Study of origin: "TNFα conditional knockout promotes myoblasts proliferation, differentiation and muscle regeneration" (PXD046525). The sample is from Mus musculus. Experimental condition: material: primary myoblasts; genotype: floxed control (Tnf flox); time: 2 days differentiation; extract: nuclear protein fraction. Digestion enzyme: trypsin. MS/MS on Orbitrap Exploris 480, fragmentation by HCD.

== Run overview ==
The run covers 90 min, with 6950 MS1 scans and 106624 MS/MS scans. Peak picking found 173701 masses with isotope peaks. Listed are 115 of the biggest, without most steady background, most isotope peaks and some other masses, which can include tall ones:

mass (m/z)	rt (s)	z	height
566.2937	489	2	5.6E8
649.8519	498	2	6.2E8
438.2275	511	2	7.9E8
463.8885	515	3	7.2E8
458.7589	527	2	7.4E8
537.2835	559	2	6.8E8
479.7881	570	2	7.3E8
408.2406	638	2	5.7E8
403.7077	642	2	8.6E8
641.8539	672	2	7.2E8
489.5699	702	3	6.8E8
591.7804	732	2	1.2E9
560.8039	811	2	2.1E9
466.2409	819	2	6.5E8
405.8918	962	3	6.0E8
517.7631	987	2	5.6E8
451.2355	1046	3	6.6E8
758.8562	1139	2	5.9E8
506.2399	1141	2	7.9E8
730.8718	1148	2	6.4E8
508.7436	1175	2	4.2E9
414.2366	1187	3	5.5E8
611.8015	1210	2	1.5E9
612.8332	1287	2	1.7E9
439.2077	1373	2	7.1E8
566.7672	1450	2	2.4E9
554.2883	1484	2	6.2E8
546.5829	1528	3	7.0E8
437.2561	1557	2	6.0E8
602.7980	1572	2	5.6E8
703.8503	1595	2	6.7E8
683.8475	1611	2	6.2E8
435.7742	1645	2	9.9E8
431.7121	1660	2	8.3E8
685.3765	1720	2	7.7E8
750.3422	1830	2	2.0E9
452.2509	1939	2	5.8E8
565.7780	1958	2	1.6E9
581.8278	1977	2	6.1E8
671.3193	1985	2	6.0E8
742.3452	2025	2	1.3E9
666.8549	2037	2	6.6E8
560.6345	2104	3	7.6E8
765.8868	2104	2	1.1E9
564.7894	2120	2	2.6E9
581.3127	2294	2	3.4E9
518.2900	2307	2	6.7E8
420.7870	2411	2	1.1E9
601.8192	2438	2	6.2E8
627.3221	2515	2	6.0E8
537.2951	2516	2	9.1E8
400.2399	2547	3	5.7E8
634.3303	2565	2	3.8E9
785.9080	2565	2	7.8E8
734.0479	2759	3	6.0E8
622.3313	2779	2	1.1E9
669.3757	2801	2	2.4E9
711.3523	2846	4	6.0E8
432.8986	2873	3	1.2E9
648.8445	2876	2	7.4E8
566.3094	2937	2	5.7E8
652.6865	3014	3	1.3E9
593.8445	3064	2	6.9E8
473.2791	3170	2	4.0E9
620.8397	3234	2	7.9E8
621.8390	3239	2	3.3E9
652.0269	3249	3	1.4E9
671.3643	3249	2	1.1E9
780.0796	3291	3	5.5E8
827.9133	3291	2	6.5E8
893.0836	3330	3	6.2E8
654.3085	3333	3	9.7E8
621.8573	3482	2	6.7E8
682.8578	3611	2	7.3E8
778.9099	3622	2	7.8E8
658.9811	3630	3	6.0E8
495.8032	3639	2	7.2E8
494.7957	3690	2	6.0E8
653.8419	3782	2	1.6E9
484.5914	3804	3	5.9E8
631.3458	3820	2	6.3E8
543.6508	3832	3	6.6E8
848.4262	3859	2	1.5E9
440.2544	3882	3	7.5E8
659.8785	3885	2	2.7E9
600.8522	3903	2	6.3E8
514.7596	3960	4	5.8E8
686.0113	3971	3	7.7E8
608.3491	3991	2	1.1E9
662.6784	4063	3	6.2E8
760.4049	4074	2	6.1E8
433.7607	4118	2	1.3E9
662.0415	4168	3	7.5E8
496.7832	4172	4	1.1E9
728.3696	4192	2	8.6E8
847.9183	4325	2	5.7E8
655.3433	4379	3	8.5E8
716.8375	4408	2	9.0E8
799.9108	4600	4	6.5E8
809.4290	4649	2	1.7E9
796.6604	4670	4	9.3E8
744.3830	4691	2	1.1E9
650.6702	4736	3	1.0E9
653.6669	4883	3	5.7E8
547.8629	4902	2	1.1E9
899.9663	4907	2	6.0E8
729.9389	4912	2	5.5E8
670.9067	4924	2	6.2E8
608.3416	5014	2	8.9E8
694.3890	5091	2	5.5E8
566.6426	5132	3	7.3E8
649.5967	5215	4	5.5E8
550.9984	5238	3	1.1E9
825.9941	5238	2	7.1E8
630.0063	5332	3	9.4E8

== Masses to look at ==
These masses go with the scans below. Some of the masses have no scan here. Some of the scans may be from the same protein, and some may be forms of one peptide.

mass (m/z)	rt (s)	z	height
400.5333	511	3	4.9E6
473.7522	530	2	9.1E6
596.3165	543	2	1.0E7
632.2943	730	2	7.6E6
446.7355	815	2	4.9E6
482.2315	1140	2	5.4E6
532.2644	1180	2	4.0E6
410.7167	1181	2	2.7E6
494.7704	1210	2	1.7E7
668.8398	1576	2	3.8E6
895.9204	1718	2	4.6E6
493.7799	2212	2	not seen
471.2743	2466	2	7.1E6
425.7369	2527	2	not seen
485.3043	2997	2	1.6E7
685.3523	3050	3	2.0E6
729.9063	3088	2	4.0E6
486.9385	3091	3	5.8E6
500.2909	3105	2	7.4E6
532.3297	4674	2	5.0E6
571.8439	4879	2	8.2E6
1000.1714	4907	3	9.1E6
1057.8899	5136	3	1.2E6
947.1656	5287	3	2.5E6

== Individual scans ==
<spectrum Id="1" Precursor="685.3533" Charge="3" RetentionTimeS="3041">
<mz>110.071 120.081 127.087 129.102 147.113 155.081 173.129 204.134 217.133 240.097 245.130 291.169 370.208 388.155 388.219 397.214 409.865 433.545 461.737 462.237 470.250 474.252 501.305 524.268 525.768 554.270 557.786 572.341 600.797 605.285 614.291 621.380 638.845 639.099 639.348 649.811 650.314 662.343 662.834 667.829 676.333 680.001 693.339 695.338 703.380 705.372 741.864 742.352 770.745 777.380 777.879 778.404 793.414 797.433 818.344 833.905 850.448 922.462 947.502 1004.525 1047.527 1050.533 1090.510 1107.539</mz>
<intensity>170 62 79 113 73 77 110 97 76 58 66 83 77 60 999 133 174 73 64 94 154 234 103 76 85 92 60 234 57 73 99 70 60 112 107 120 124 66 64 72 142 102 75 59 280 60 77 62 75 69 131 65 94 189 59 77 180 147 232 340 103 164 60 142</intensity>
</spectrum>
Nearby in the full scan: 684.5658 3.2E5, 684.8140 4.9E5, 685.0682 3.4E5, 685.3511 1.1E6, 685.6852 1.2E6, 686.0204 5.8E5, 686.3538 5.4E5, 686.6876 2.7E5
What each peak is:
  388.219 y4+
  1004.525 y10+
  703.380 y7+
  474.252 y9++
  572.341 y6+
  947.502 y9+
  850.448 y8+
  110.071 immonium H
  1050.533 b9+
  922.462 b8+
  676.333 b12++
  1107.539 b10+
  397.214 b7++
  129.102 y1-H2O+
  501.305 y5+
  204.134 y2+
  793.414 b7+
  554.270 b10++
  525.768 b9++
  291.169 y3+
  127.087 int. GP-CO
  833.905 b15++
  155.081 int. GP
  370.208 y4-H2O+
  741.864 b13++
  217.133 int. PF-CO
  147.113 y1+
  667.829 b12-NH3++
  621.380 b5+
  777.380 b14++
  245.130 int. PF
  461.737 b8++
  120.081 immonium F
  1090.510 b10-NH3+
  557.786 y11-H2O++
Assignment: HKEILGDEQGPFMAIPSGK
Certainty: 0.99
Alternative assignments: none in contention

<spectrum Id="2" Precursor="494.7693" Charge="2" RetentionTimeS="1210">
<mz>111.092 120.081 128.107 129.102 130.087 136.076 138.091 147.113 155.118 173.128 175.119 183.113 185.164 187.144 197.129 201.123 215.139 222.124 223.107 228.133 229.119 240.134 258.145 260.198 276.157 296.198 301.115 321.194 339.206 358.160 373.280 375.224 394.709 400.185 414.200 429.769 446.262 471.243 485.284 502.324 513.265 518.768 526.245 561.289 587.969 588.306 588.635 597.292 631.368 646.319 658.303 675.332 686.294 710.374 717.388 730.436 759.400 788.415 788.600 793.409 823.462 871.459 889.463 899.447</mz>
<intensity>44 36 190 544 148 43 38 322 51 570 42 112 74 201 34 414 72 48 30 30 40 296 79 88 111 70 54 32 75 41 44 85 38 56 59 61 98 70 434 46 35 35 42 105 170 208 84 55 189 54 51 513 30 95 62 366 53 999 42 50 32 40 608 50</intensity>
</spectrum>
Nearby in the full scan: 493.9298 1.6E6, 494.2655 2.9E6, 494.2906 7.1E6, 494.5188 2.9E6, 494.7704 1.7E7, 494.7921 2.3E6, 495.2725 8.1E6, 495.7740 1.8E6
What each peak is:
  788.415 y7+
  889.463 y8+
  173.128 a2+
  129.102 y1-H2O+
  675.332 y6+
  201.123 b2+
  147.113 y1+
  187.144 int. TL-CO
  130.087 y1-NH3+
  183.113 b2-H2O+
  276.157 y2+
  561.289 y5+
  446.262 y4+
  375.224 y3+
  258.145 y2-H2O+
  215.139 int. TL
  296.198 b3-H2O+
  414.200 int. LNDA
  400.185 int. NDAV
  597.292 b6-NH3+
  301.115 int. NDA
  658.303 y6-NH3+
  871.459 y8-H2O+
  229.119 int. VE
  394.709 y7++
  197.129 int. TL-H2O
  228.133 int. LN
Assignment: VTLNDAVEK
Certainty: 0.99
Alternative assignments: none in contention
Further peaks fit a co-eluting peptide: EKVEELIK, 2+, precursor 494.29. Ions: y2+ 260.198, y3+ 373.280, y4+ 502.324, y5+ 631.368, y6+ 730.436

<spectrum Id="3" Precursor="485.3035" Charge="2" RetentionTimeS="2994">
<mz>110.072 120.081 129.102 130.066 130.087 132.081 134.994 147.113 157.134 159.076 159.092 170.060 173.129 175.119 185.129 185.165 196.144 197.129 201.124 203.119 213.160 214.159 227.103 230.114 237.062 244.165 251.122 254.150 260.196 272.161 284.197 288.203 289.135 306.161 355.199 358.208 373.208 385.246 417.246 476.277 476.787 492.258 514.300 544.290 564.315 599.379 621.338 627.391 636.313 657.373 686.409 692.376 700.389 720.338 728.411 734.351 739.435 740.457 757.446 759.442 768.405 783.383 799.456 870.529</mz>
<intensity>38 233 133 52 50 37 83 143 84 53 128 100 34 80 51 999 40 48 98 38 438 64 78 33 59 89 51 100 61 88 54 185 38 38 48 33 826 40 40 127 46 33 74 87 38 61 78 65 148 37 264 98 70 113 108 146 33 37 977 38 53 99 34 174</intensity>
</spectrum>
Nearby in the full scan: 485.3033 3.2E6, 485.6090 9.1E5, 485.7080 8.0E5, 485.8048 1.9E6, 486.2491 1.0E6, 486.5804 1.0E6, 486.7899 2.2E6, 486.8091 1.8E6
What each peak is:
  185.165 a2+
  757.446 y7+
  373.208 y3+
  213.160 b2+
  686.409 y6+
  870.529 y8+
  147.113 y1+
  129.102 y1-H2O+
  254.150 int. LAS-H2O
  201.124 int. SL
  272.161 int. LAS
  157.134 int. LA-CO
  227.103 int. PE
  599.379 y5+
  284.197 b3+
  159.076 int. AS
  185.129 int. LA
  130.087 y1-NH3+
  355.199 y3-H2O+
  476.787 precursor-NH3++
  385.246 int. LASL
  173.129 int. SL-CO
  739.435 y7-H2O+
Assignment: VLASLLPEK
Certainty: 0.99
Alternative assignments: none in contention
Further peaks fit a co-eluting peptide: QLALWNPK, 2+, precursor 485.28. Ions: y2+ 244.165, y3+ 358.208, y4+ 544.290, y5+ 657.373, y6+ 728.411

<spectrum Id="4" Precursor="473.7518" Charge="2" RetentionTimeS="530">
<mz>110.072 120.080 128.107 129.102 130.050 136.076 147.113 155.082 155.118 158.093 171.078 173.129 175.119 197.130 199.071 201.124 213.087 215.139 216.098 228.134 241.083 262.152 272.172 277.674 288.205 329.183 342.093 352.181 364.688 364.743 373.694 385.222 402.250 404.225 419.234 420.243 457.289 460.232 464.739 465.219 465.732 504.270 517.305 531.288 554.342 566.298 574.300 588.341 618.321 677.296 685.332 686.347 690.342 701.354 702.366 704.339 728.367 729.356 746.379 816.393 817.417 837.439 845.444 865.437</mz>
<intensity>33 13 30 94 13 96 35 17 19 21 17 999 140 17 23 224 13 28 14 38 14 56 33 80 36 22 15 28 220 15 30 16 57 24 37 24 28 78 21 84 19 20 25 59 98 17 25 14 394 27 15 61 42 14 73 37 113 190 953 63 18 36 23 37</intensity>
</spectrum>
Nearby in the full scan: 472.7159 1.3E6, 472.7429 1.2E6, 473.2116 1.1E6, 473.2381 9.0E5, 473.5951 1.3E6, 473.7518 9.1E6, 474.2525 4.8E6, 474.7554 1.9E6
What each peak is:
  173.129 a2+
  746.379 y6+
  618.321 y5+
  201.124 b2+
  364.688 y6-H2O++
  729.356 y6-NH3+
  175.119 y1+
  728.367 y6-H2O+
  531.288 y4+
  402.250 y3+
  228.134 int. VQ
  288.205 y2+
  373.694 y6++
  845.444 y7+
  329.183 b3+
  158.093 y1-NH3+
  385.222 y3-NH3+
  216.098 int. QS
Assignment: TVQSENIR
Certainty: 0.99
Alternative assignments: none in contention

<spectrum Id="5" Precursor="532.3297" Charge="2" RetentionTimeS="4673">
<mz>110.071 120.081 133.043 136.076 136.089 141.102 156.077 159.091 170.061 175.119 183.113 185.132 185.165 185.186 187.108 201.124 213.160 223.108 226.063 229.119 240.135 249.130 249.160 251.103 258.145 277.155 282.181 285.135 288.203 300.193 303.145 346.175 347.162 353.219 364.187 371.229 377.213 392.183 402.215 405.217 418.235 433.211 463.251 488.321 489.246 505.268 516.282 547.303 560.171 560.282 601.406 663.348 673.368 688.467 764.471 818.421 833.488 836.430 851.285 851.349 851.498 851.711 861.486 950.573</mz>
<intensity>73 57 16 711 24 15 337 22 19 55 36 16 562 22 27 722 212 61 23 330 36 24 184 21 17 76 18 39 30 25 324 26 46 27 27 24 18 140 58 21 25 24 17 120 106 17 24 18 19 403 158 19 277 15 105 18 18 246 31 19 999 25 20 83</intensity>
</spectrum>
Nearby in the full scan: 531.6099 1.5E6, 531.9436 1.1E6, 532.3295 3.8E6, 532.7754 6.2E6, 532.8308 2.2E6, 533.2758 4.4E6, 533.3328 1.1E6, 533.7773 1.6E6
What each peak is:
  851.498 y7+
  201.124 int. LS
  136.076 immonium Y
  185.165 a2+
  213.160 b2+
  249.160 int. YL-CO
  601.406 y5+
  488.321 y4+
  764.471 y6+
  950.573 y8+
  277.155 int. YL
  223.108 int. SY-CO
  175.119 y1+
  183.113 int. LS-H2O
  288.203 y2+
  187.108 int. VS
  364.187 int. SYL
  346.175 int. SYL-H2O
  300.193 b3+
  251.103 int. SY
  282.181 b3-H2O+
  833.488 y7-H2O+
  463.251 b4+
Assignment: LVSYLSLLR
Certainty: 0.99
Alternative assignments: none in contention

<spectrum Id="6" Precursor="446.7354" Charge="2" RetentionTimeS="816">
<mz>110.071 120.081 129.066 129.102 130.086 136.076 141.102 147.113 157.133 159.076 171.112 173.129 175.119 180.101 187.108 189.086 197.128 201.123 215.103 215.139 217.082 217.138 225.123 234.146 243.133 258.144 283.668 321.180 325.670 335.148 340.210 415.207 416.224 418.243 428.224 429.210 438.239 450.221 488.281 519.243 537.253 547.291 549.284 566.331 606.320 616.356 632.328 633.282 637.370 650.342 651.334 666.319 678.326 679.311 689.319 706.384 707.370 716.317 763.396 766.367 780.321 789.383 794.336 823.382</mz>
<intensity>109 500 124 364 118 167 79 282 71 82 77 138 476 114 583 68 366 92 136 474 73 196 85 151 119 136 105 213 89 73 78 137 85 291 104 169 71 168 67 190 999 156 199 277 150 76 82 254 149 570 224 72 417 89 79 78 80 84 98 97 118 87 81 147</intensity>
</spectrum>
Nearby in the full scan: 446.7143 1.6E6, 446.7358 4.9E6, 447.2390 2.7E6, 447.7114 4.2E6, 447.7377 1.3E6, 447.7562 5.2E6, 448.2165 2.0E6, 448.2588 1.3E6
What each peak is:
  537.253 y5+
  650.342 y6+
  215.139 a2+
  129.102 y1-H2O+
  147.113 y1+
  321.180 y3+
  519.243 y5-H2O+
  450.221 y4+
  234.146 y2+
  243.133 b2+
  130.086 y1-NH3+
  325.670 y6++
  225.123 b2-H2O+
  632.328 y6-H2O+
Assignment: ELLSESSK
Certainty: 0.99
Alternative assignments: none in contention

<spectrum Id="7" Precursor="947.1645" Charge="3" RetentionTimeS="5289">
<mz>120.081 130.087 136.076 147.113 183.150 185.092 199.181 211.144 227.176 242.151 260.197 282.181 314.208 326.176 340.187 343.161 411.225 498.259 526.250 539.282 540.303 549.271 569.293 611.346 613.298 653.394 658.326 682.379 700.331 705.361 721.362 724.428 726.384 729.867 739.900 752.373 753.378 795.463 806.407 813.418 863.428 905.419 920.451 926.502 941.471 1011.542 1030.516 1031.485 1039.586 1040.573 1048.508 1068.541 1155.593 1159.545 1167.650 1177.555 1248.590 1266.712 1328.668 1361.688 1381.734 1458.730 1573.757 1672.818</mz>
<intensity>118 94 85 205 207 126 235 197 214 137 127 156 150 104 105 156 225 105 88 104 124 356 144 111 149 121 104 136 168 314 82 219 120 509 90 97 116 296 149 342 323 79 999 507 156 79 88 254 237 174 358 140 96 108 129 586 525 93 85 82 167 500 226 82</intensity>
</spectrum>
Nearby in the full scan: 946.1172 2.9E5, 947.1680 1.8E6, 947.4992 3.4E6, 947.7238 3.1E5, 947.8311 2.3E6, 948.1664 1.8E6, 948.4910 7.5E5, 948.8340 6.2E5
What each peak is:
  920.451 y9+
  1177.555 y11+
  1248.590 y12+
  729.867 y14++
  926.502 b9+
  1458.730 y14+
  1048.508 y10+
  549.271 y4+
  863.428 y8+
  705.361 y6+
  795.463 b8+
  1031.485 y10-NH3+
  1039.586 b10+
  199.181 a2+
  1573.757 y15+
  411.225 int. PELA
  724.428 b7+
  227.176 b2+
  183.150 int. PL-CO
  147.113 y1+
  211.144 int. PL
  1381.734 b13+
  282.181 int. PLA
  343.161 int. QVD
  314.208 b3+
  613.298 int. PELAAM
  806.407 y7+
  242.151 int. IQ
  1167.650 b11+
  260.197 y2+
  185.092 int. SP
  540.303 b5+
  653.394 b6+
  1159.545 y11-H2O+
  340.187 int. PEL
  539.282 int. PLAEQ
  130.087 y1-NH3+
  1266.712 b12+
  1672.818 y16+
Assignment: LISPELAAMIQVDPLAEQGGTGVC(cam)ELK
Certainty: 0.90
Alternative assignments: none in contention

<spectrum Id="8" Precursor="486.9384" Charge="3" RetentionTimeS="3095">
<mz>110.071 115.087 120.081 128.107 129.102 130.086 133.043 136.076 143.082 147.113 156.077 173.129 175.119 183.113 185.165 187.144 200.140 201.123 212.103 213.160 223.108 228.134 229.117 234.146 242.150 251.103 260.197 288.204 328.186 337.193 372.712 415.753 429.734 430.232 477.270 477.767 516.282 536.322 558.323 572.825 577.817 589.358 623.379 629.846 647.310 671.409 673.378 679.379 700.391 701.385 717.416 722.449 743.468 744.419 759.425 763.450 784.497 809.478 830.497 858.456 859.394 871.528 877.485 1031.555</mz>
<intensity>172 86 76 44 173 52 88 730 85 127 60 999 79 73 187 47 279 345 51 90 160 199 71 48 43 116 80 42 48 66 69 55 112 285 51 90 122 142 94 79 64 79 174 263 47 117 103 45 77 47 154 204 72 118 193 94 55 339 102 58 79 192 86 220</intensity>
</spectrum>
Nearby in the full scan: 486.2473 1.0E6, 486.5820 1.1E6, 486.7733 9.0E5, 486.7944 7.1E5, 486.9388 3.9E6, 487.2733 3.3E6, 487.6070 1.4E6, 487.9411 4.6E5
What each peak is:
  173.129 a2+
  201.123 b2+
  430.232 y4+
  629.846 y11++
  1031.555 y9+
  871.528 y8+
  129.102 y1-H2O+
  147.113 y1+
  516.282 y9++
  671.409 y6+
  558.323 y5+
  133.043 immonium C(cam)
  572.825 y10++
  183.113 b2-H2O+
  784.497 y7+
  130.086 y1-NH3+
  679.379 y12++
Assignment: TVNLC(cam)SILKPGEK
Certainty: 0.99
Alternative assignments: none in contention

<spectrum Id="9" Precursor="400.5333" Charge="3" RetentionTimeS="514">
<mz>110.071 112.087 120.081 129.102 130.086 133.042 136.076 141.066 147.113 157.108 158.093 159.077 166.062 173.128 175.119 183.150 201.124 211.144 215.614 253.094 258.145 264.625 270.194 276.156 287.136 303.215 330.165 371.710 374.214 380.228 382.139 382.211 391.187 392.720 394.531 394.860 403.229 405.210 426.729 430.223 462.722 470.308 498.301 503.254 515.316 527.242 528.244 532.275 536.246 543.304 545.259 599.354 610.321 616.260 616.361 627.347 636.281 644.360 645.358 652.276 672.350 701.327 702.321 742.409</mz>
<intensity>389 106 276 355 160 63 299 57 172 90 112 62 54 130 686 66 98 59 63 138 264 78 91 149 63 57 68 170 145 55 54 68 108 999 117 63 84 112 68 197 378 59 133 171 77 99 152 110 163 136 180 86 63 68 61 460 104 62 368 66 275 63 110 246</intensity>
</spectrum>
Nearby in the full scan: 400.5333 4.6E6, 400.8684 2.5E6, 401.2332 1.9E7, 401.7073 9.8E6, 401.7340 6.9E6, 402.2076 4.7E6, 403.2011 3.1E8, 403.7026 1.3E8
What each peak is:
  110.071 immonium H
  462.722 b7++
  129.102 y1-H2O+
  672.350 b5+
  258.145 y2-H2O+
  430.223 b3+
  147.113 y1+
  130.086 y1-NH3+
  528.244 y4+
  276.156 y2+
  543.304 b4+
  394.531 precursor-H2O+++
  405.210 b6++
  391.187 y3+
  112.087 immonium R-NH3
  527.242 b8++
  270.194 b2+
  264.625 y4++
  515.316 a4+
  133.042 immonium C(cam)
  215.614 b3++
  394.860 precursor-NH3+++
  644.360 a5+
  382.139 int. EHD
Assignment: RLC(cam)LEHDEK
Certainty: 0.99
Alternative assignments: none in contention

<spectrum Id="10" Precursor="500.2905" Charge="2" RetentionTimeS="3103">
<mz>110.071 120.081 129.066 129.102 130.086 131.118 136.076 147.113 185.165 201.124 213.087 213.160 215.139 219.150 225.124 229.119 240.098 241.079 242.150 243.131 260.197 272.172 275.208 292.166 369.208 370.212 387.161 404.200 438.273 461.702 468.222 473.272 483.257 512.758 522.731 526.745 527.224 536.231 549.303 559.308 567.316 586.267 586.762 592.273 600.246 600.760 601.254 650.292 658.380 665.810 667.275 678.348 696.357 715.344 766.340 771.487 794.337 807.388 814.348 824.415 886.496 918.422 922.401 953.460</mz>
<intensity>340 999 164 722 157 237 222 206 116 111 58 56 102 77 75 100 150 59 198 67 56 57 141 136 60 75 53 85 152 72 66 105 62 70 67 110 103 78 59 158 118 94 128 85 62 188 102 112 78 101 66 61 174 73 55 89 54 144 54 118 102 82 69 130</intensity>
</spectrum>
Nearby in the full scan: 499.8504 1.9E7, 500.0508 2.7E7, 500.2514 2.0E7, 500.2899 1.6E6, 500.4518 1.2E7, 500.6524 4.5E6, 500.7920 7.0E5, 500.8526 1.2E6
What each peak is:
  129.102 y1-H2O+
  147.113 y1+
  559.308 y5+
  130.086 y1-NH3+
  201.124 a2+
  886.496 y8+
  229.119 b2+
  658.380 y6+
  260.197 y2+
Assignment: LDLVSPDLK
Certainty: 0.90
Alternative assignments: none in contention

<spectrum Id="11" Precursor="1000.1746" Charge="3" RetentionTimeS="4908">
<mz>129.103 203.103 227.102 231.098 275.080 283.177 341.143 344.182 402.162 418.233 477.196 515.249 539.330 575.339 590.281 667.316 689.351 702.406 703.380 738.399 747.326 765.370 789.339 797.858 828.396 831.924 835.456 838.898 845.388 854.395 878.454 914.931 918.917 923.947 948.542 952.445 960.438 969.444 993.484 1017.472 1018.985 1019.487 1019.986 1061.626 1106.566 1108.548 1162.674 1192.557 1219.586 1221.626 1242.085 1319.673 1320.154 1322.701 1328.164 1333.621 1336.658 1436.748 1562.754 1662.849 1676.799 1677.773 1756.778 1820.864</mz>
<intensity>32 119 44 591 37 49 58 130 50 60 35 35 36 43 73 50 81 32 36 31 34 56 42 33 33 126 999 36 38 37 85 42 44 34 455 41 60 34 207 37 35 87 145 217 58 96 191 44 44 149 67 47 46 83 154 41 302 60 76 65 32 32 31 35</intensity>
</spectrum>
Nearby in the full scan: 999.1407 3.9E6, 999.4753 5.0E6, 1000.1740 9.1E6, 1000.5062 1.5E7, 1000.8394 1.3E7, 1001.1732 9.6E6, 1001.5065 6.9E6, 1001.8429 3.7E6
What each peak is:
  835.456 y7+
  231.098 b2+
  948.542 y8+
  1336.658 b13+
  1061.626 y9+
  1162.674 y10+
  1328.164 y24++
  1221.626 b12+
  344.182 b3+
  831.924 y14++
  203.103 a2+
  1108.548 b11+
  1322.701 y11+
  689.351 int. PYSELV
  1562.754 b15+
  590.281 int. PYSEL
  1662.849 y14+
  960.438 b18-H2O++
  1436.748 y12+
  418.233 y7++
  918.917 b17++
  227.102 int. PE
  575.339 y5+
  275.080 int. NC(cam)
  1017.472 b19-NH3++
  838.898 b16++
  477.196 int. PYSE
  969.444 b18++
  129.103 y1-H2O+
  1676.799 b16+
  738.399 y6+
Assignment: TELPSGVMHGVIDPENC(cam)TIIPYSELVK
Certainty: 0.99
Alternative assignments: none in contention

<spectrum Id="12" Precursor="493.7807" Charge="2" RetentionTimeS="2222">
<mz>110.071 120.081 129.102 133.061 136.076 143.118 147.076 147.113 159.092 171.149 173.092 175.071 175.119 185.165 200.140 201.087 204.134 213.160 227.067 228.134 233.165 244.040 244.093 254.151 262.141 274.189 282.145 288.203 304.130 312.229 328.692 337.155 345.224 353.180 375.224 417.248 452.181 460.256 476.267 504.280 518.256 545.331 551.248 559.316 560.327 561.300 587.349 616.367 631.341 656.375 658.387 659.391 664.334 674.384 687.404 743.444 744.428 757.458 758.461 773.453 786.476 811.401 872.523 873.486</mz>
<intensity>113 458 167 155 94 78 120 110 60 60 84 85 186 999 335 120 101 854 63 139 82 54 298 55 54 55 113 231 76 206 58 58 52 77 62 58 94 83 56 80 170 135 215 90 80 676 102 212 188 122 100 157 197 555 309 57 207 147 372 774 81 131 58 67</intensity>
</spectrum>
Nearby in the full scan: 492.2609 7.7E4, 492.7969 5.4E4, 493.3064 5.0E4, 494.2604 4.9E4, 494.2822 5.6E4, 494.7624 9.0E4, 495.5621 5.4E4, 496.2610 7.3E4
What each peak is:
  687.404 y7+
  616.367 y6+
  129.102 y1-H2O+
  545.331 y5+
  201.087 b2+
  282.145 b3-H2O+
  147.113 y1+
  173.092 a2+
  786.476 y8+
  353.180 b4-H2O+
  375.224 y3+
  262.141 y2+
Assignment: EAVAAGLLDK
Certainty: 0.90
Alternative assignments: none in contention
Further peaks fit a co-eluting peptide: LVVLGSGGVGK, 2+, precursor 493.30. Ions: y2+ 204.134, b2+ 213.160, b3+ 312.229, y5+ 417.248, y6+ 504.280, y7+ 561.300, y8+ 674.384, y9+ 773.453, y10+ 872.523

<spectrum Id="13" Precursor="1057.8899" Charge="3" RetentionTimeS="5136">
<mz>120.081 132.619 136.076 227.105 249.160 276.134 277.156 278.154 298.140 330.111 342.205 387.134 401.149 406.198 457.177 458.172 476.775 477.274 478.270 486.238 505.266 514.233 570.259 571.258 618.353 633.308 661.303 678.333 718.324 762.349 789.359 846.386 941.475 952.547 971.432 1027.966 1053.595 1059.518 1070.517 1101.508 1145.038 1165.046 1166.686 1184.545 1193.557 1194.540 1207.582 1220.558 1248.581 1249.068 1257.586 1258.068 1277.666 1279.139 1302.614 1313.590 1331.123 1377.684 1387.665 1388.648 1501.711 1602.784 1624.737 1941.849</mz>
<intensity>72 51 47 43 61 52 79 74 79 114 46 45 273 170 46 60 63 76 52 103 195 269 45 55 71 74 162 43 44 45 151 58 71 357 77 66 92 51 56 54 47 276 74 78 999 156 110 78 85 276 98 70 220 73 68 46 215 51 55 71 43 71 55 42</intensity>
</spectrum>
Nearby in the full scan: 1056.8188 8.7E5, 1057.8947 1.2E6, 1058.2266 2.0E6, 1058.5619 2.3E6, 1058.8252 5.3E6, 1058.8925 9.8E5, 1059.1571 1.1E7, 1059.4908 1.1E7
What each peak is:
  952.547 y9+
  1277.666 y24++
  505.266 b4+
  406.198 b3+
  1053.595 y10+
  277.156 b2+
  298.140 int. PEA
  477.274 a4+
  1166.686 y11+
  120.081 immonium F
  1602.784 b14-H2O+
  618.353 b5+
  476.775 y9++
  249.160 a2+
  136.076 immonium Y
  342.205 int. LEV
Assignment: YLEVIPFSDIKDEAGNN(deam)VLTPPEAIQLGK
Certainty: 0.40
Alternative assignments: YLEVIPFSDIKDEAGN(deam)NVLTPPEAIQLGK 0.40; none of these 0.20

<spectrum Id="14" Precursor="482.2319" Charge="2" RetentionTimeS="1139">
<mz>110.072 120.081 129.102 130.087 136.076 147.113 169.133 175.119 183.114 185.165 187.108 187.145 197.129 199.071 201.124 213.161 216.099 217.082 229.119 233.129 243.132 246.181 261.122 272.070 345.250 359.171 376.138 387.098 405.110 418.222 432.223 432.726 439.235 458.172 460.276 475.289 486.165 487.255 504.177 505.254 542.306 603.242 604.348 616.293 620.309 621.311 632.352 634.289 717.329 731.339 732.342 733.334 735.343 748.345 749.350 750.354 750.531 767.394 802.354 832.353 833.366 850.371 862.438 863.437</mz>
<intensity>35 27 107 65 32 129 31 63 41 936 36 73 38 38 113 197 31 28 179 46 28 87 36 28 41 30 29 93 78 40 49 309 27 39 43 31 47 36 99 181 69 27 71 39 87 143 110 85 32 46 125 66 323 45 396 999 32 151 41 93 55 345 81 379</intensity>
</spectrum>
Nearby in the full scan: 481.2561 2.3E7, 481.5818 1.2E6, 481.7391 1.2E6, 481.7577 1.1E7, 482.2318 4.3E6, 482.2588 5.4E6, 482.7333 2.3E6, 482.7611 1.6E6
What each peak is:
  850.371 y7+
  735.343 y6+
  505.254 y4+
  229.119 b2+
  201.124 a2+
  832.353 y7-H2O+
  634.289 y5+
  175.119 y1+
  418.222 y3+
  717.329 y6-H2O+
  359.171 y6-H2O++
Assignment: IDTESGWR
Certainty: 0.99
Alternative assignments: none in contention
Further peaks fit a co-eluting peptide: VIEC(cam)DVVK, 2+, precursor 481.26. Ions: y1+ 147.113, b2+ 213.161, y2+ 246.181, y3+ 345.250, y4+ 460.276, y5+ 620.309, y6+ 749.350, y7+ 862.438

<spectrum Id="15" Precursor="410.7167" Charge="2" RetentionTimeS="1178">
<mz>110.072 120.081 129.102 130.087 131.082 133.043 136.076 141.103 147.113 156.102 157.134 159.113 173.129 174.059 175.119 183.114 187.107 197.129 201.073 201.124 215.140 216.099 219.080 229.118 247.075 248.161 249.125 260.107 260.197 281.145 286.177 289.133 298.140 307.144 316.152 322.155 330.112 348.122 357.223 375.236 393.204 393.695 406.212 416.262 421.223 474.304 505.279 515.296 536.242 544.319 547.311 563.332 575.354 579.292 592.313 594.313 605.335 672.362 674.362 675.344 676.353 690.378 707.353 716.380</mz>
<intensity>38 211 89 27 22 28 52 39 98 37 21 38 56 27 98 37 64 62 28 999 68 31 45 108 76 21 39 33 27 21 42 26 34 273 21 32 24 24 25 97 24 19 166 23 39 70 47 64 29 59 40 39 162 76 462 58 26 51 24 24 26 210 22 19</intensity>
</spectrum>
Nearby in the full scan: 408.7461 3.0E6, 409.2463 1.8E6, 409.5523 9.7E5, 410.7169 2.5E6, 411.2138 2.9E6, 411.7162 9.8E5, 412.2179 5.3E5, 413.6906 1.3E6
What each peak is:
  201.124 a2+
  592.313 y5+
  307.144 y2+
  406.212 y3+
  229.118 b2+
  147.113 y1+
  129.102 y1-H2O+
  187.107 int. SV
  505.279 y4+
  286.177 int. SVV
  159.113 int. SV-CO
  298.140 b3-H2O+
  260.107 int. VC(cam)
  133.043 immonium C(cam)
  130.087 y1-NH3+
  289.133 y2-H2O+
  316.152 b3+
Assignment: DISVVC(cam)K
Certainty: 0.98
Alternative assignments: none in contention

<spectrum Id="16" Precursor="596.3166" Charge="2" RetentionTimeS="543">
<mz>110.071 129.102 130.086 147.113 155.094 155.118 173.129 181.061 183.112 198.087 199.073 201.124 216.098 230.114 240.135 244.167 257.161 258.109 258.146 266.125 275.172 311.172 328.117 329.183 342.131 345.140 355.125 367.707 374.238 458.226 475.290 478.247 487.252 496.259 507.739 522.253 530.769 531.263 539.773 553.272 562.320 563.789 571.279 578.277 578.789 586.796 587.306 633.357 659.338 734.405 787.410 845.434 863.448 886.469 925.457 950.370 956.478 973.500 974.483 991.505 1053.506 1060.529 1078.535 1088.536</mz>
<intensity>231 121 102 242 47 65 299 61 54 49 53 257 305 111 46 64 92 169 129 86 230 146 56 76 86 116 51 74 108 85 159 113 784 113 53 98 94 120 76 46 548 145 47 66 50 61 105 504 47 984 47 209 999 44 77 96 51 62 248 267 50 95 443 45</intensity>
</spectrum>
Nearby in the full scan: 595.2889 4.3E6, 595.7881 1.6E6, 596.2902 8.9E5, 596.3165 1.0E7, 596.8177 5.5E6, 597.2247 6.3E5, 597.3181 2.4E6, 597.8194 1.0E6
What each peak is:
  863.448 y8+
  734.405 y7+
  487.252 y9-H2O++
  562.320 y5+
  633.357 y6+
  1078.535 y10+
  216.098 int. SQ
  173.129 a2+
  991.505 y9+
  201.124 b2+
  974.483 y9-NH3+
  147.113 y1+
  275.172 y2+
  845.434 y8-H2O+
  258.109 int. QE
  475.290 y4+
  311.172 b3-H2O+
  258.146 y2-NH3+
  129.102 y1-H2O+
  531.263 y10-NH3++
  345.140 int. SQE
  496.259 y9++
  230.114 int. QE-CO
  374.238 y3+
  587.306 precursor-H2O++
  130.086 y1-NH3+
  1060.529 y10-H2O+
  530.769 y10-H2O++
  257.161 y2-H2O+
  458.226 b4+
  329.183 b3+
  539.773 y10++
  367.707 y7++
  973.500 y9-H2O+
  183.112 b2-H2O+
  198.087 int. SQ-H2O
Assignment: LSQETASTVQK
Certainty: 0.99
Alternative assignments: none in contention

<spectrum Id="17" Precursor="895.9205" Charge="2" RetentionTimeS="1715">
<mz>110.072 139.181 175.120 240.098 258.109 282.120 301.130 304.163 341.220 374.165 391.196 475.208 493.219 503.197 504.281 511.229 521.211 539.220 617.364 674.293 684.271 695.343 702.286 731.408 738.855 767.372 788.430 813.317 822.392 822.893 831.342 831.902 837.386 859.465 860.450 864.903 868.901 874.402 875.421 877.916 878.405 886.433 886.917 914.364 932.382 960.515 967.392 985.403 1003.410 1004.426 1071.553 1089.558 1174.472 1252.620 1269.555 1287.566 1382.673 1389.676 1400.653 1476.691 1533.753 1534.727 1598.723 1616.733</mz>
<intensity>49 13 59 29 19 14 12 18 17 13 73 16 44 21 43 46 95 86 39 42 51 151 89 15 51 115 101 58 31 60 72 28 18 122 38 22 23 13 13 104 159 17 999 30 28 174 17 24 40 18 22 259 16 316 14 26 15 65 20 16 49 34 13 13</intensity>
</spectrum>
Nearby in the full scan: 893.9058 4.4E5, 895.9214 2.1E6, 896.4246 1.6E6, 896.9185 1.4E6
What each peak is:
  886.917 precursor-H2O++
  1252.620 y11+
  1089.558 y10+
  960.515 y9+
  695.343 y12++
  859.465 y8+
  767.372 y14++
  788.430 y7+
  521.211 b5-H2O+
  702.286 b6+
  539.220 b5+
  391.196 y3+
  1389.676 y12+
  822.893 y15-NH3++
  175.120 y1+
  813.317 b7-H2O+
  684.271 b6-H2O+
  738.855 y13++
  110.072 immonium H
  1533.753 y14+
  511.229 a5+
  504.281 y4+
  674.293 a6+
  1003.410 b9+
  617.364 y5+
  822.392 y15-H2O++
  914.364 b8-H2O+
  240.098 b2-H2O+
  932.382 b8+
  1287.566 b12+
  985.403 b9-H2O+
  1071.553 y10-H2O+
  1400.653 b13+
  258.109 b2+
  304.163 y2+
  341.220 int. NLL
  1174.472 b11+
  731.408 y6+
  282.120 int. GSH
  1269.555 b12-H2O+
  1616.733 b15+
  374.165 y3-NH3+
  1598.723 b15-H2O+
  301.130 int. HY
Assignment: EQGSHYETAGNLLSER
Certainty: 0.99
Alternative assignments: none in contention

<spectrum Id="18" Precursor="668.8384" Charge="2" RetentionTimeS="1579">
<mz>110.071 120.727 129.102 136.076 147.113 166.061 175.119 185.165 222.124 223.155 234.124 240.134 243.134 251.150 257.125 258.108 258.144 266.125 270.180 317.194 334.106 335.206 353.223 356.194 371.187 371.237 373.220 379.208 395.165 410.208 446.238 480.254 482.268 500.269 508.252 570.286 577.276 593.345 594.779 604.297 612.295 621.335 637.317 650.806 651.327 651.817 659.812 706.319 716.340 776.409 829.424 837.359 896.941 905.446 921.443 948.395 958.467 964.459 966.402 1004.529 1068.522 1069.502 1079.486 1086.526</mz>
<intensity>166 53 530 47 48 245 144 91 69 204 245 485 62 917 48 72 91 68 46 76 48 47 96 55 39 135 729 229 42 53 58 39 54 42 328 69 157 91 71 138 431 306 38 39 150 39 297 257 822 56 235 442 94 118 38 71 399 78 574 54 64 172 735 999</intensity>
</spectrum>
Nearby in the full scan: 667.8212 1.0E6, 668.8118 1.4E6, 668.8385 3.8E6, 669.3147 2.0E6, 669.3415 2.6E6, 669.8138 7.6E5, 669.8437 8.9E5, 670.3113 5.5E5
What each peak is:
  1086.526 y9+
  251.150 b2+
  716.340 y6+
  373.220 y3+
  612.295 y10++
  958.467 y8+
  508.252 b4+
  621.335 b5+
  829.424 y7+
  379.208 b3+
  223.155 a2+
  1069.502 y9-NH3+
  110.071 immonium H
  175.119 y1+
  593.345 a5+
  964.459 b8+
  258.108 int. QE
  266.125 int. HQ
  1068.522 y9-H2O+
  243.134 int. EI
  356.194 y3-NH3+
  395.165 int. HQE
  480.254 a4+
Assignment: LHQEIPMDPTR
Certainty: 0.99
Alternative assignments: none in contention
Further peaks fit a co-eluting peptide: EKLEMEMEAAR, 2+, precursor 668.82. Ions: b2+ 258.144, y3+ 317.194, y4+ 446.238, b4+ 500.269, y5+ 577.276, y6+ 706.319, y7+ 837.359, y8+ 966.402, y9+ 1079.486

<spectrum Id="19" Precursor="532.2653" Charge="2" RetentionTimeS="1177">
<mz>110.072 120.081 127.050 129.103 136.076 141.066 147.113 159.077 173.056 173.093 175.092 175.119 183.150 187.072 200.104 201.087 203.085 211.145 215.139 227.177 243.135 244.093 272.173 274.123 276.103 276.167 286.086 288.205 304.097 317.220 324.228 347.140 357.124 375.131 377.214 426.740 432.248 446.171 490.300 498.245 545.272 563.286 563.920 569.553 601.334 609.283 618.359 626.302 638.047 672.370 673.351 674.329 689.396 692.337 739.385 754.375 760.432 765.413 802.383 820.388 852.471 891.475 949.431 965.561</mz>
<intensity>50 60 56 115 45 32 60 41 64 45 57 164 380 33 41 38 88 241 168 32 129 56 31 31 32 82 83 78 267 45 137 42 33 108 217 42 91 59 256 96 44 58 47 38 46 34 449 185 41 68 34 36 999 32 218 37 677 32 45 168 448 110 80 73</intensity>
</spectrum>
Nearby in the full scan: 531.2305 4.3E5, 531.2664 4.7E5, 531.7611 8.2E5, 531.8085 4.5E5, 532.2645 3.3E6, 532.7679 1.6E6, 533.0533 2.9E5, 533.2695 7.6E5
What each peak is:
  689.396 y6+
  760.432 y7+
  618.359 y5+
  304.097 b3+
  490.300 y4+
  377.214 y3+
  215.139 int. IT
  175.119 y1+
  891.475 y8+
  375.131 b4+
  203.085 int. MA
  286.086 b3-H2O+
  276.167 y2+
  672.370 y6-NH3+
  173.056 b2+
  446.171 b5+
  175.092 int. MA-CO
  601.334 y5-NH3+
  347.140 a4+
  200.104 int. AQ
  357.124 b4-H2O+
  276.103 a3+
  274.123 int. MAA
Assignment: GDMAAQITTR
Certainty: 0.99
Alternative assignments: none in contention

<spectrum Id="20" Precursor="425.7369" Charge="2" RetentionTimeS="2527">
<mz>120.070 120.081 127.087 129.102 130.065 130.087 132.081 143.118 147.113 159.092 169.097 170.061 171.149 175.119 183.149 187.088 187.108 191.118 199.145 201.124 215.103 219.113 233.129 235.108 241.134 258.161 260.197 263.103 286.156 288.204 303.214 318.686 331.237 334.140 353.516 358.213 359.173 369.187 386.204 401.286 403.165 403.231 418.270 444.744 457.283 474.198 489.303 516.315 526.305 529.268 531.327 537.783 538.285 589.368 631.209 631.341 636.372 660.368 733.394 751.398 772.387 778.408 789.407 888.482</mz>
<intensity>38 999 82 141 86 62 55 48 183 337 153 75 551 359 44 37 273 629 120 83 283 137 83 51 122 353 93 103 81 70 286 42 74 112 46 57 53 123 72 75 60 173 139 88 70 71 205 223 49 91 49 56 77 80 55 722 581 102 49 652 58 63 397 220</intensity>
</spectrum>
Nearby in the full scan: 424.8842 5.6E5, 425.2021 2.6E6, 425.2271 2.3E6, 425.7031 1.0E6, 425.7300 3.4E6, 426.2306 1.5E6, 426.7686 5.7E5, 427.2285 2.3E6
What each peak is:
  120.081 immonium F
  751.398 y7+
  636.372 y6+
  215.103 b2+
  187.108 a2+
  489.303 y5+
  147.113 y1+
  129.102 y1-H2O+
  418.270 y4+
  334.140 int. DFA
  260.197 y2+
  201.124 y4-NH3++
  331.237 y3+
  130.087 y1-NH3+
  733.394 y7-H2O+
  318.686 y6++
Assignment: VDFASALK
Certainty: 0.99
Alternative assignments: none in contention
Further peaks fit a co-eluting peptide: VVWVEEIDKR, 3+, precursor 424.90. Ions: y1+ 175.119, b2+ 199.145, y2+ 303.214, y4+ 531.327, y5+ 660.368, y6+ 789.407, y7+ 888.482

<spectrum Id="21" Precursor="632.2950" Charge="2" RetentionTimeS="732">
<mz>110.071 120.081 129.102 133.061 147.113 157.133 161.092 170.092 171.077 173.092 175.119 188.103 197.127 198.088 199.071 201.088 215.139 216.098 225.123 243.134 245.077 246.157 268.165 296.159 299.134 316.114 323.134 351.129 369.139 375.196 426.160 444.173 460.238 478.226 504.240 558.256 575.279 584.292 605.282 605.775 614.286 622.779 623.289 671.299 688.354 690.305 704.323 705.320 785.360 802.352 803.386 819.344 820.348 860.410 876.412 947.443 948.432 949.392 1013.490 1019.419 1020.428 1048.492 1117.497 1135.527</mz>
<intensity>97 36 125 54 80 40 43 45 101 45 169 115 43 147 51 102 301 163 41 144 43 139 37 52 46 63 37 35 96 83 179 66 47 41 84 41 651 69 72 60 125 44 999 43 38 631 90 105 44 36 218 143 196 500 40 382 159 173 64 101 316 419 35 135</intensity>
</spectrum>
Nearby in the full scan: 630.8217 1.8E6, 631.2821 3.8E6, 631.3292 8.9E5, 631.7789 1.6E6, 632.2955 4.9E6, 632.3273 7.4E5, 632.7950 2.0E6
What each peak is:
  623.289 precursor-H2O++
  575.279 y5+
  690.305 y6+
  860.410 y8+
  1048.492 y10+
  947.443 y9+
  803.386 y7+
  175.119 y1+
  216.098 b2+
  198.088 b2-H2O+
  246.157 y2+
  1135.527 y11+
  188.103 a2+
  201.088 int. AE
  504.240 y4+
  375.196 y3+
  444.173 b5-NH3+
  316.114 int. DAE
  199.071 b2-NH3+
  299.134 b3-H2O+
  173.092 int. AE-CO
  671.299 b7-H2O+
  558.256 y5-NH3+
Assignment: QSTSGLDAEEAR
Certainty: 0.99
Alternative assignments: none in contention

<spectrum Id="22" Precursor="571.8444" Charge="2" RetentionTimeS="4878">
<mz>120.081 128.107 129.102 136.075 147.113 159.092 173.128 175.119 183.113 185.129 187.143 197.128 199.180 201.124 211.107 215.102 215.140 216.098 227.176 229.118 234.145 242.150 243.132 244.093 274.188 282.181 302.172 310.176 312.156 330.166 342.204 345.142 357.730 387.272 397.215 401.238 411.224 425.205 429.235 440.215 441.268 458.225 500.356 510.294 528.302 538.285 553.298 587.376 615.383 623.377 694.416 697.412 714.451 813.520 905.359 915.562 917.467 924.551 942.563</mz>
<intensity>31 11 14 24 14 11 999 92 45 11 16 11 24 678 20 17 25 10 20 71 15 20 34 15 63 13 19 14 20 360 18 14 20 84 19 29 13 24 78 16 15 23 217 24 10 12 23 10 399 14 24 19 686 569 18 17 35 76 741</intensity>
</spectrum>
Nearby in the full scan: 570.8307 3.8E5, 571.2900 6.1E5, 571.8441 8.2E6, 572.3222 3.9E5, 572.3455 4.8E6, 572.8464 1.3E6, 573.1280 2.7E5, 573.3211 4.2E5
What each peak is:
  173.128 a2+
  942.563 y8+
  714.451 y6+
  201.124 b2+
  813.520 y7+
  615.383 y5+
  330.166 b3+
  500.356 y4+
  175.119 y1+
  387.272 y3+
  429.235 b4+
  924.551 y8-H2O+
  229.118 int. EV
  274.188 y2+
  183.113 b2-H2O+
  243.132 int. LE
  401.238 a4+
  215.140 int. LE-CO
  510.294 b5-H2O+
  199.180 int. LL-CO
  357.730 y6++
  312.156 b3-H2O+
  227.176 int. LL
  211.107 int. EV-H2O
  302.172 a3+
  342.204 int. LEV
  215.102 int. VD
  441.268 int. LEVV
  411.224 b4-H2O+
  528.302 b5+
Assignment: SLEVVDLLVR
Certainty: 0.99
Alternative assignments: none in contention

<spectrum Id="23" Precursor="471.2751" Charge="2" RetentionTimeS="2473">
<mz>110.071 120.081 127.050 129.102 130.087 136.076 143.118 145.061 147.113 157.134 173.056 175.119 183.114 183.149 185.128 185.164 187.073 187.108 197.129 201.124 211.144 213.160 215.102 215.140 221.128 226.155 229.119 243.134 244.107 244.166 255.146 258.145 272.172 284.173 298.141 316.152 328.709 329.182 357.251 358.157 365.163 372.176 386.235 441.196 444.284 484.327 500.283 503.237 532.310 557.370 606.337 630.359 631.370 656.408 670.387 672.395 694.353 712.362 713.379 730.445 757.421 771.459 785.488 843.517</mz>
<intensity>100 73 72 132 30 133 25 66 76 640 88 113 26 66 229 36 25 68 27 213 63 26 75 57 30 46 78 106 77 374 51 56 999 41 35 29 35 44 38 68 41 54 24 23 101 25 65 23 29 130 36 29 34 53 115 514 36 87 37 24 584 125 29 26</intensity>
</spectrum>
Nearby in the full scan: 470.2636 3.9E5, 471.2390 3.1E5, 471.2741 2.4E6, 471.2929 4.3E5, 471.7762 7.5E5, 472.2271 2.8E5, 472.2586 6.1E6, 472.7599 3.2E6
What each peak is:
  272.172 y2+
  157.134 a2+
  757.421 y7+
  244.166 a3+
  185.128 b2+
  201.124 int. IS
  175.119 y1+
  229.119 int. LD
  127.050 int. SG-H2O
  145.061 int. SG
  500.283 y4+
  258.145 int. ISG
  255.146 y2-NH3+
  329.182 b4+
  183.114 int. IS-H2O
Assignment: AISGILDPR
Certainty: 0.99
Alternative assignments: none in contention
Further peaks fit a co-eluting peptide: GDVDISLPK, 2+, precursor 472.26. Ions: y1+ 147.113, b2+ 173.056, y3+ 357.251, y4+ 444.284, y5+ 557.370, y6+ 672.395, y7+ 771.459

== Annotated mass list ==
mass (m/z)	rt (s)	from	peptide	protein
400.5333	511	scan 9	RLC(cam)LEHDEK	Macf1
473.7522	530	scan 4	TVQSENIR	Macf1
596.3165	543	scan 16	LSQETASTVQK	Macf1
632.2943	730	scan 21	QSTSGLDAEEAR	Macf1
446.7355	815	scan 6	ELLSESSK	Macf1
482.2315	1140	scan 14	IDTESGWR	Macf1
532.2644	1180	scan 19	GDMAAQITTR	Macf1
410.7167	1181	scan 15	DISVVC(cam)K	Macf1
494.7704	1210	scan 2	VTLNDAVEK	Macf1
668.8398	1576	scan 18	LHQEIPMDPTR	Macf1
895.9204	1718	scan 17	EQGSHYETAGNLLSER	Macf1
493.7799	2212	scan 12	EAVAAGLLDK	Macf1
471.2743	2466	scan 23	AISGILDPR	Macf1
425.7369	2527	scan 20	VDFASALK	Macf1
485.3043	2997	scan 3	VLASLLPEK	Macf1
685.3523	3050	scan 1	HKEILGDEQGPFMAIPSGK	Macf1
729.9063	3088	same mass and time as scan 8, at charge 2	TVNLC(cam)SILKPGEK	Macf1
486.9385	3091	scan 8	TVNLC(cam)SILKPGEK	Macf1
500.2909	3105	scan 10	LDLVSPDLK	Macf1
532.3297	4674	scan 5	LVSYLSLLR	Macf1
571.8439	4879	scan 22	SLEVVDLLVR	Macf1
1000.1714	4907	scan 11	TELPSGVMHGVIDPENC(cam)TIIPYSELVK	Macf1
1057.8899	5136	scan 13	YLEVIPFSDIKDEAGNN(deam)VLTPPEAIQLGK (site uncertain)	Macf1
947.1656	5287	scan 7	LISPELAAMIQVDPLAEQGGTGVC(cam)ELK	Macf1

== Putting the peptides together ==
- Scans 1, 2, 3, 4, 5, 6, 7, 8, 9, 10, 11, 12, 13, 14, 15, 16, 17, 18, 19, 20, 21, 22 and 23: 23 peptides of Microtubule-actin cross-linking factor 1, isoforms 1/2/3/4 (Macf1, Q9QXZ0). These scans cover residues 2359-2367, 2376-2385, 2553-2561, 2598-2624, 2628-2672, 2730-2738, 2740-2766, 2773-2780, 2904-2915, 2925-2940, 3007-3013, 3044-3067, 3100-3109, 3141-3151, 3205-3214, 3232-3240, 3245-3252, 3288-3306 and 3326-3343 of its 7354 residues.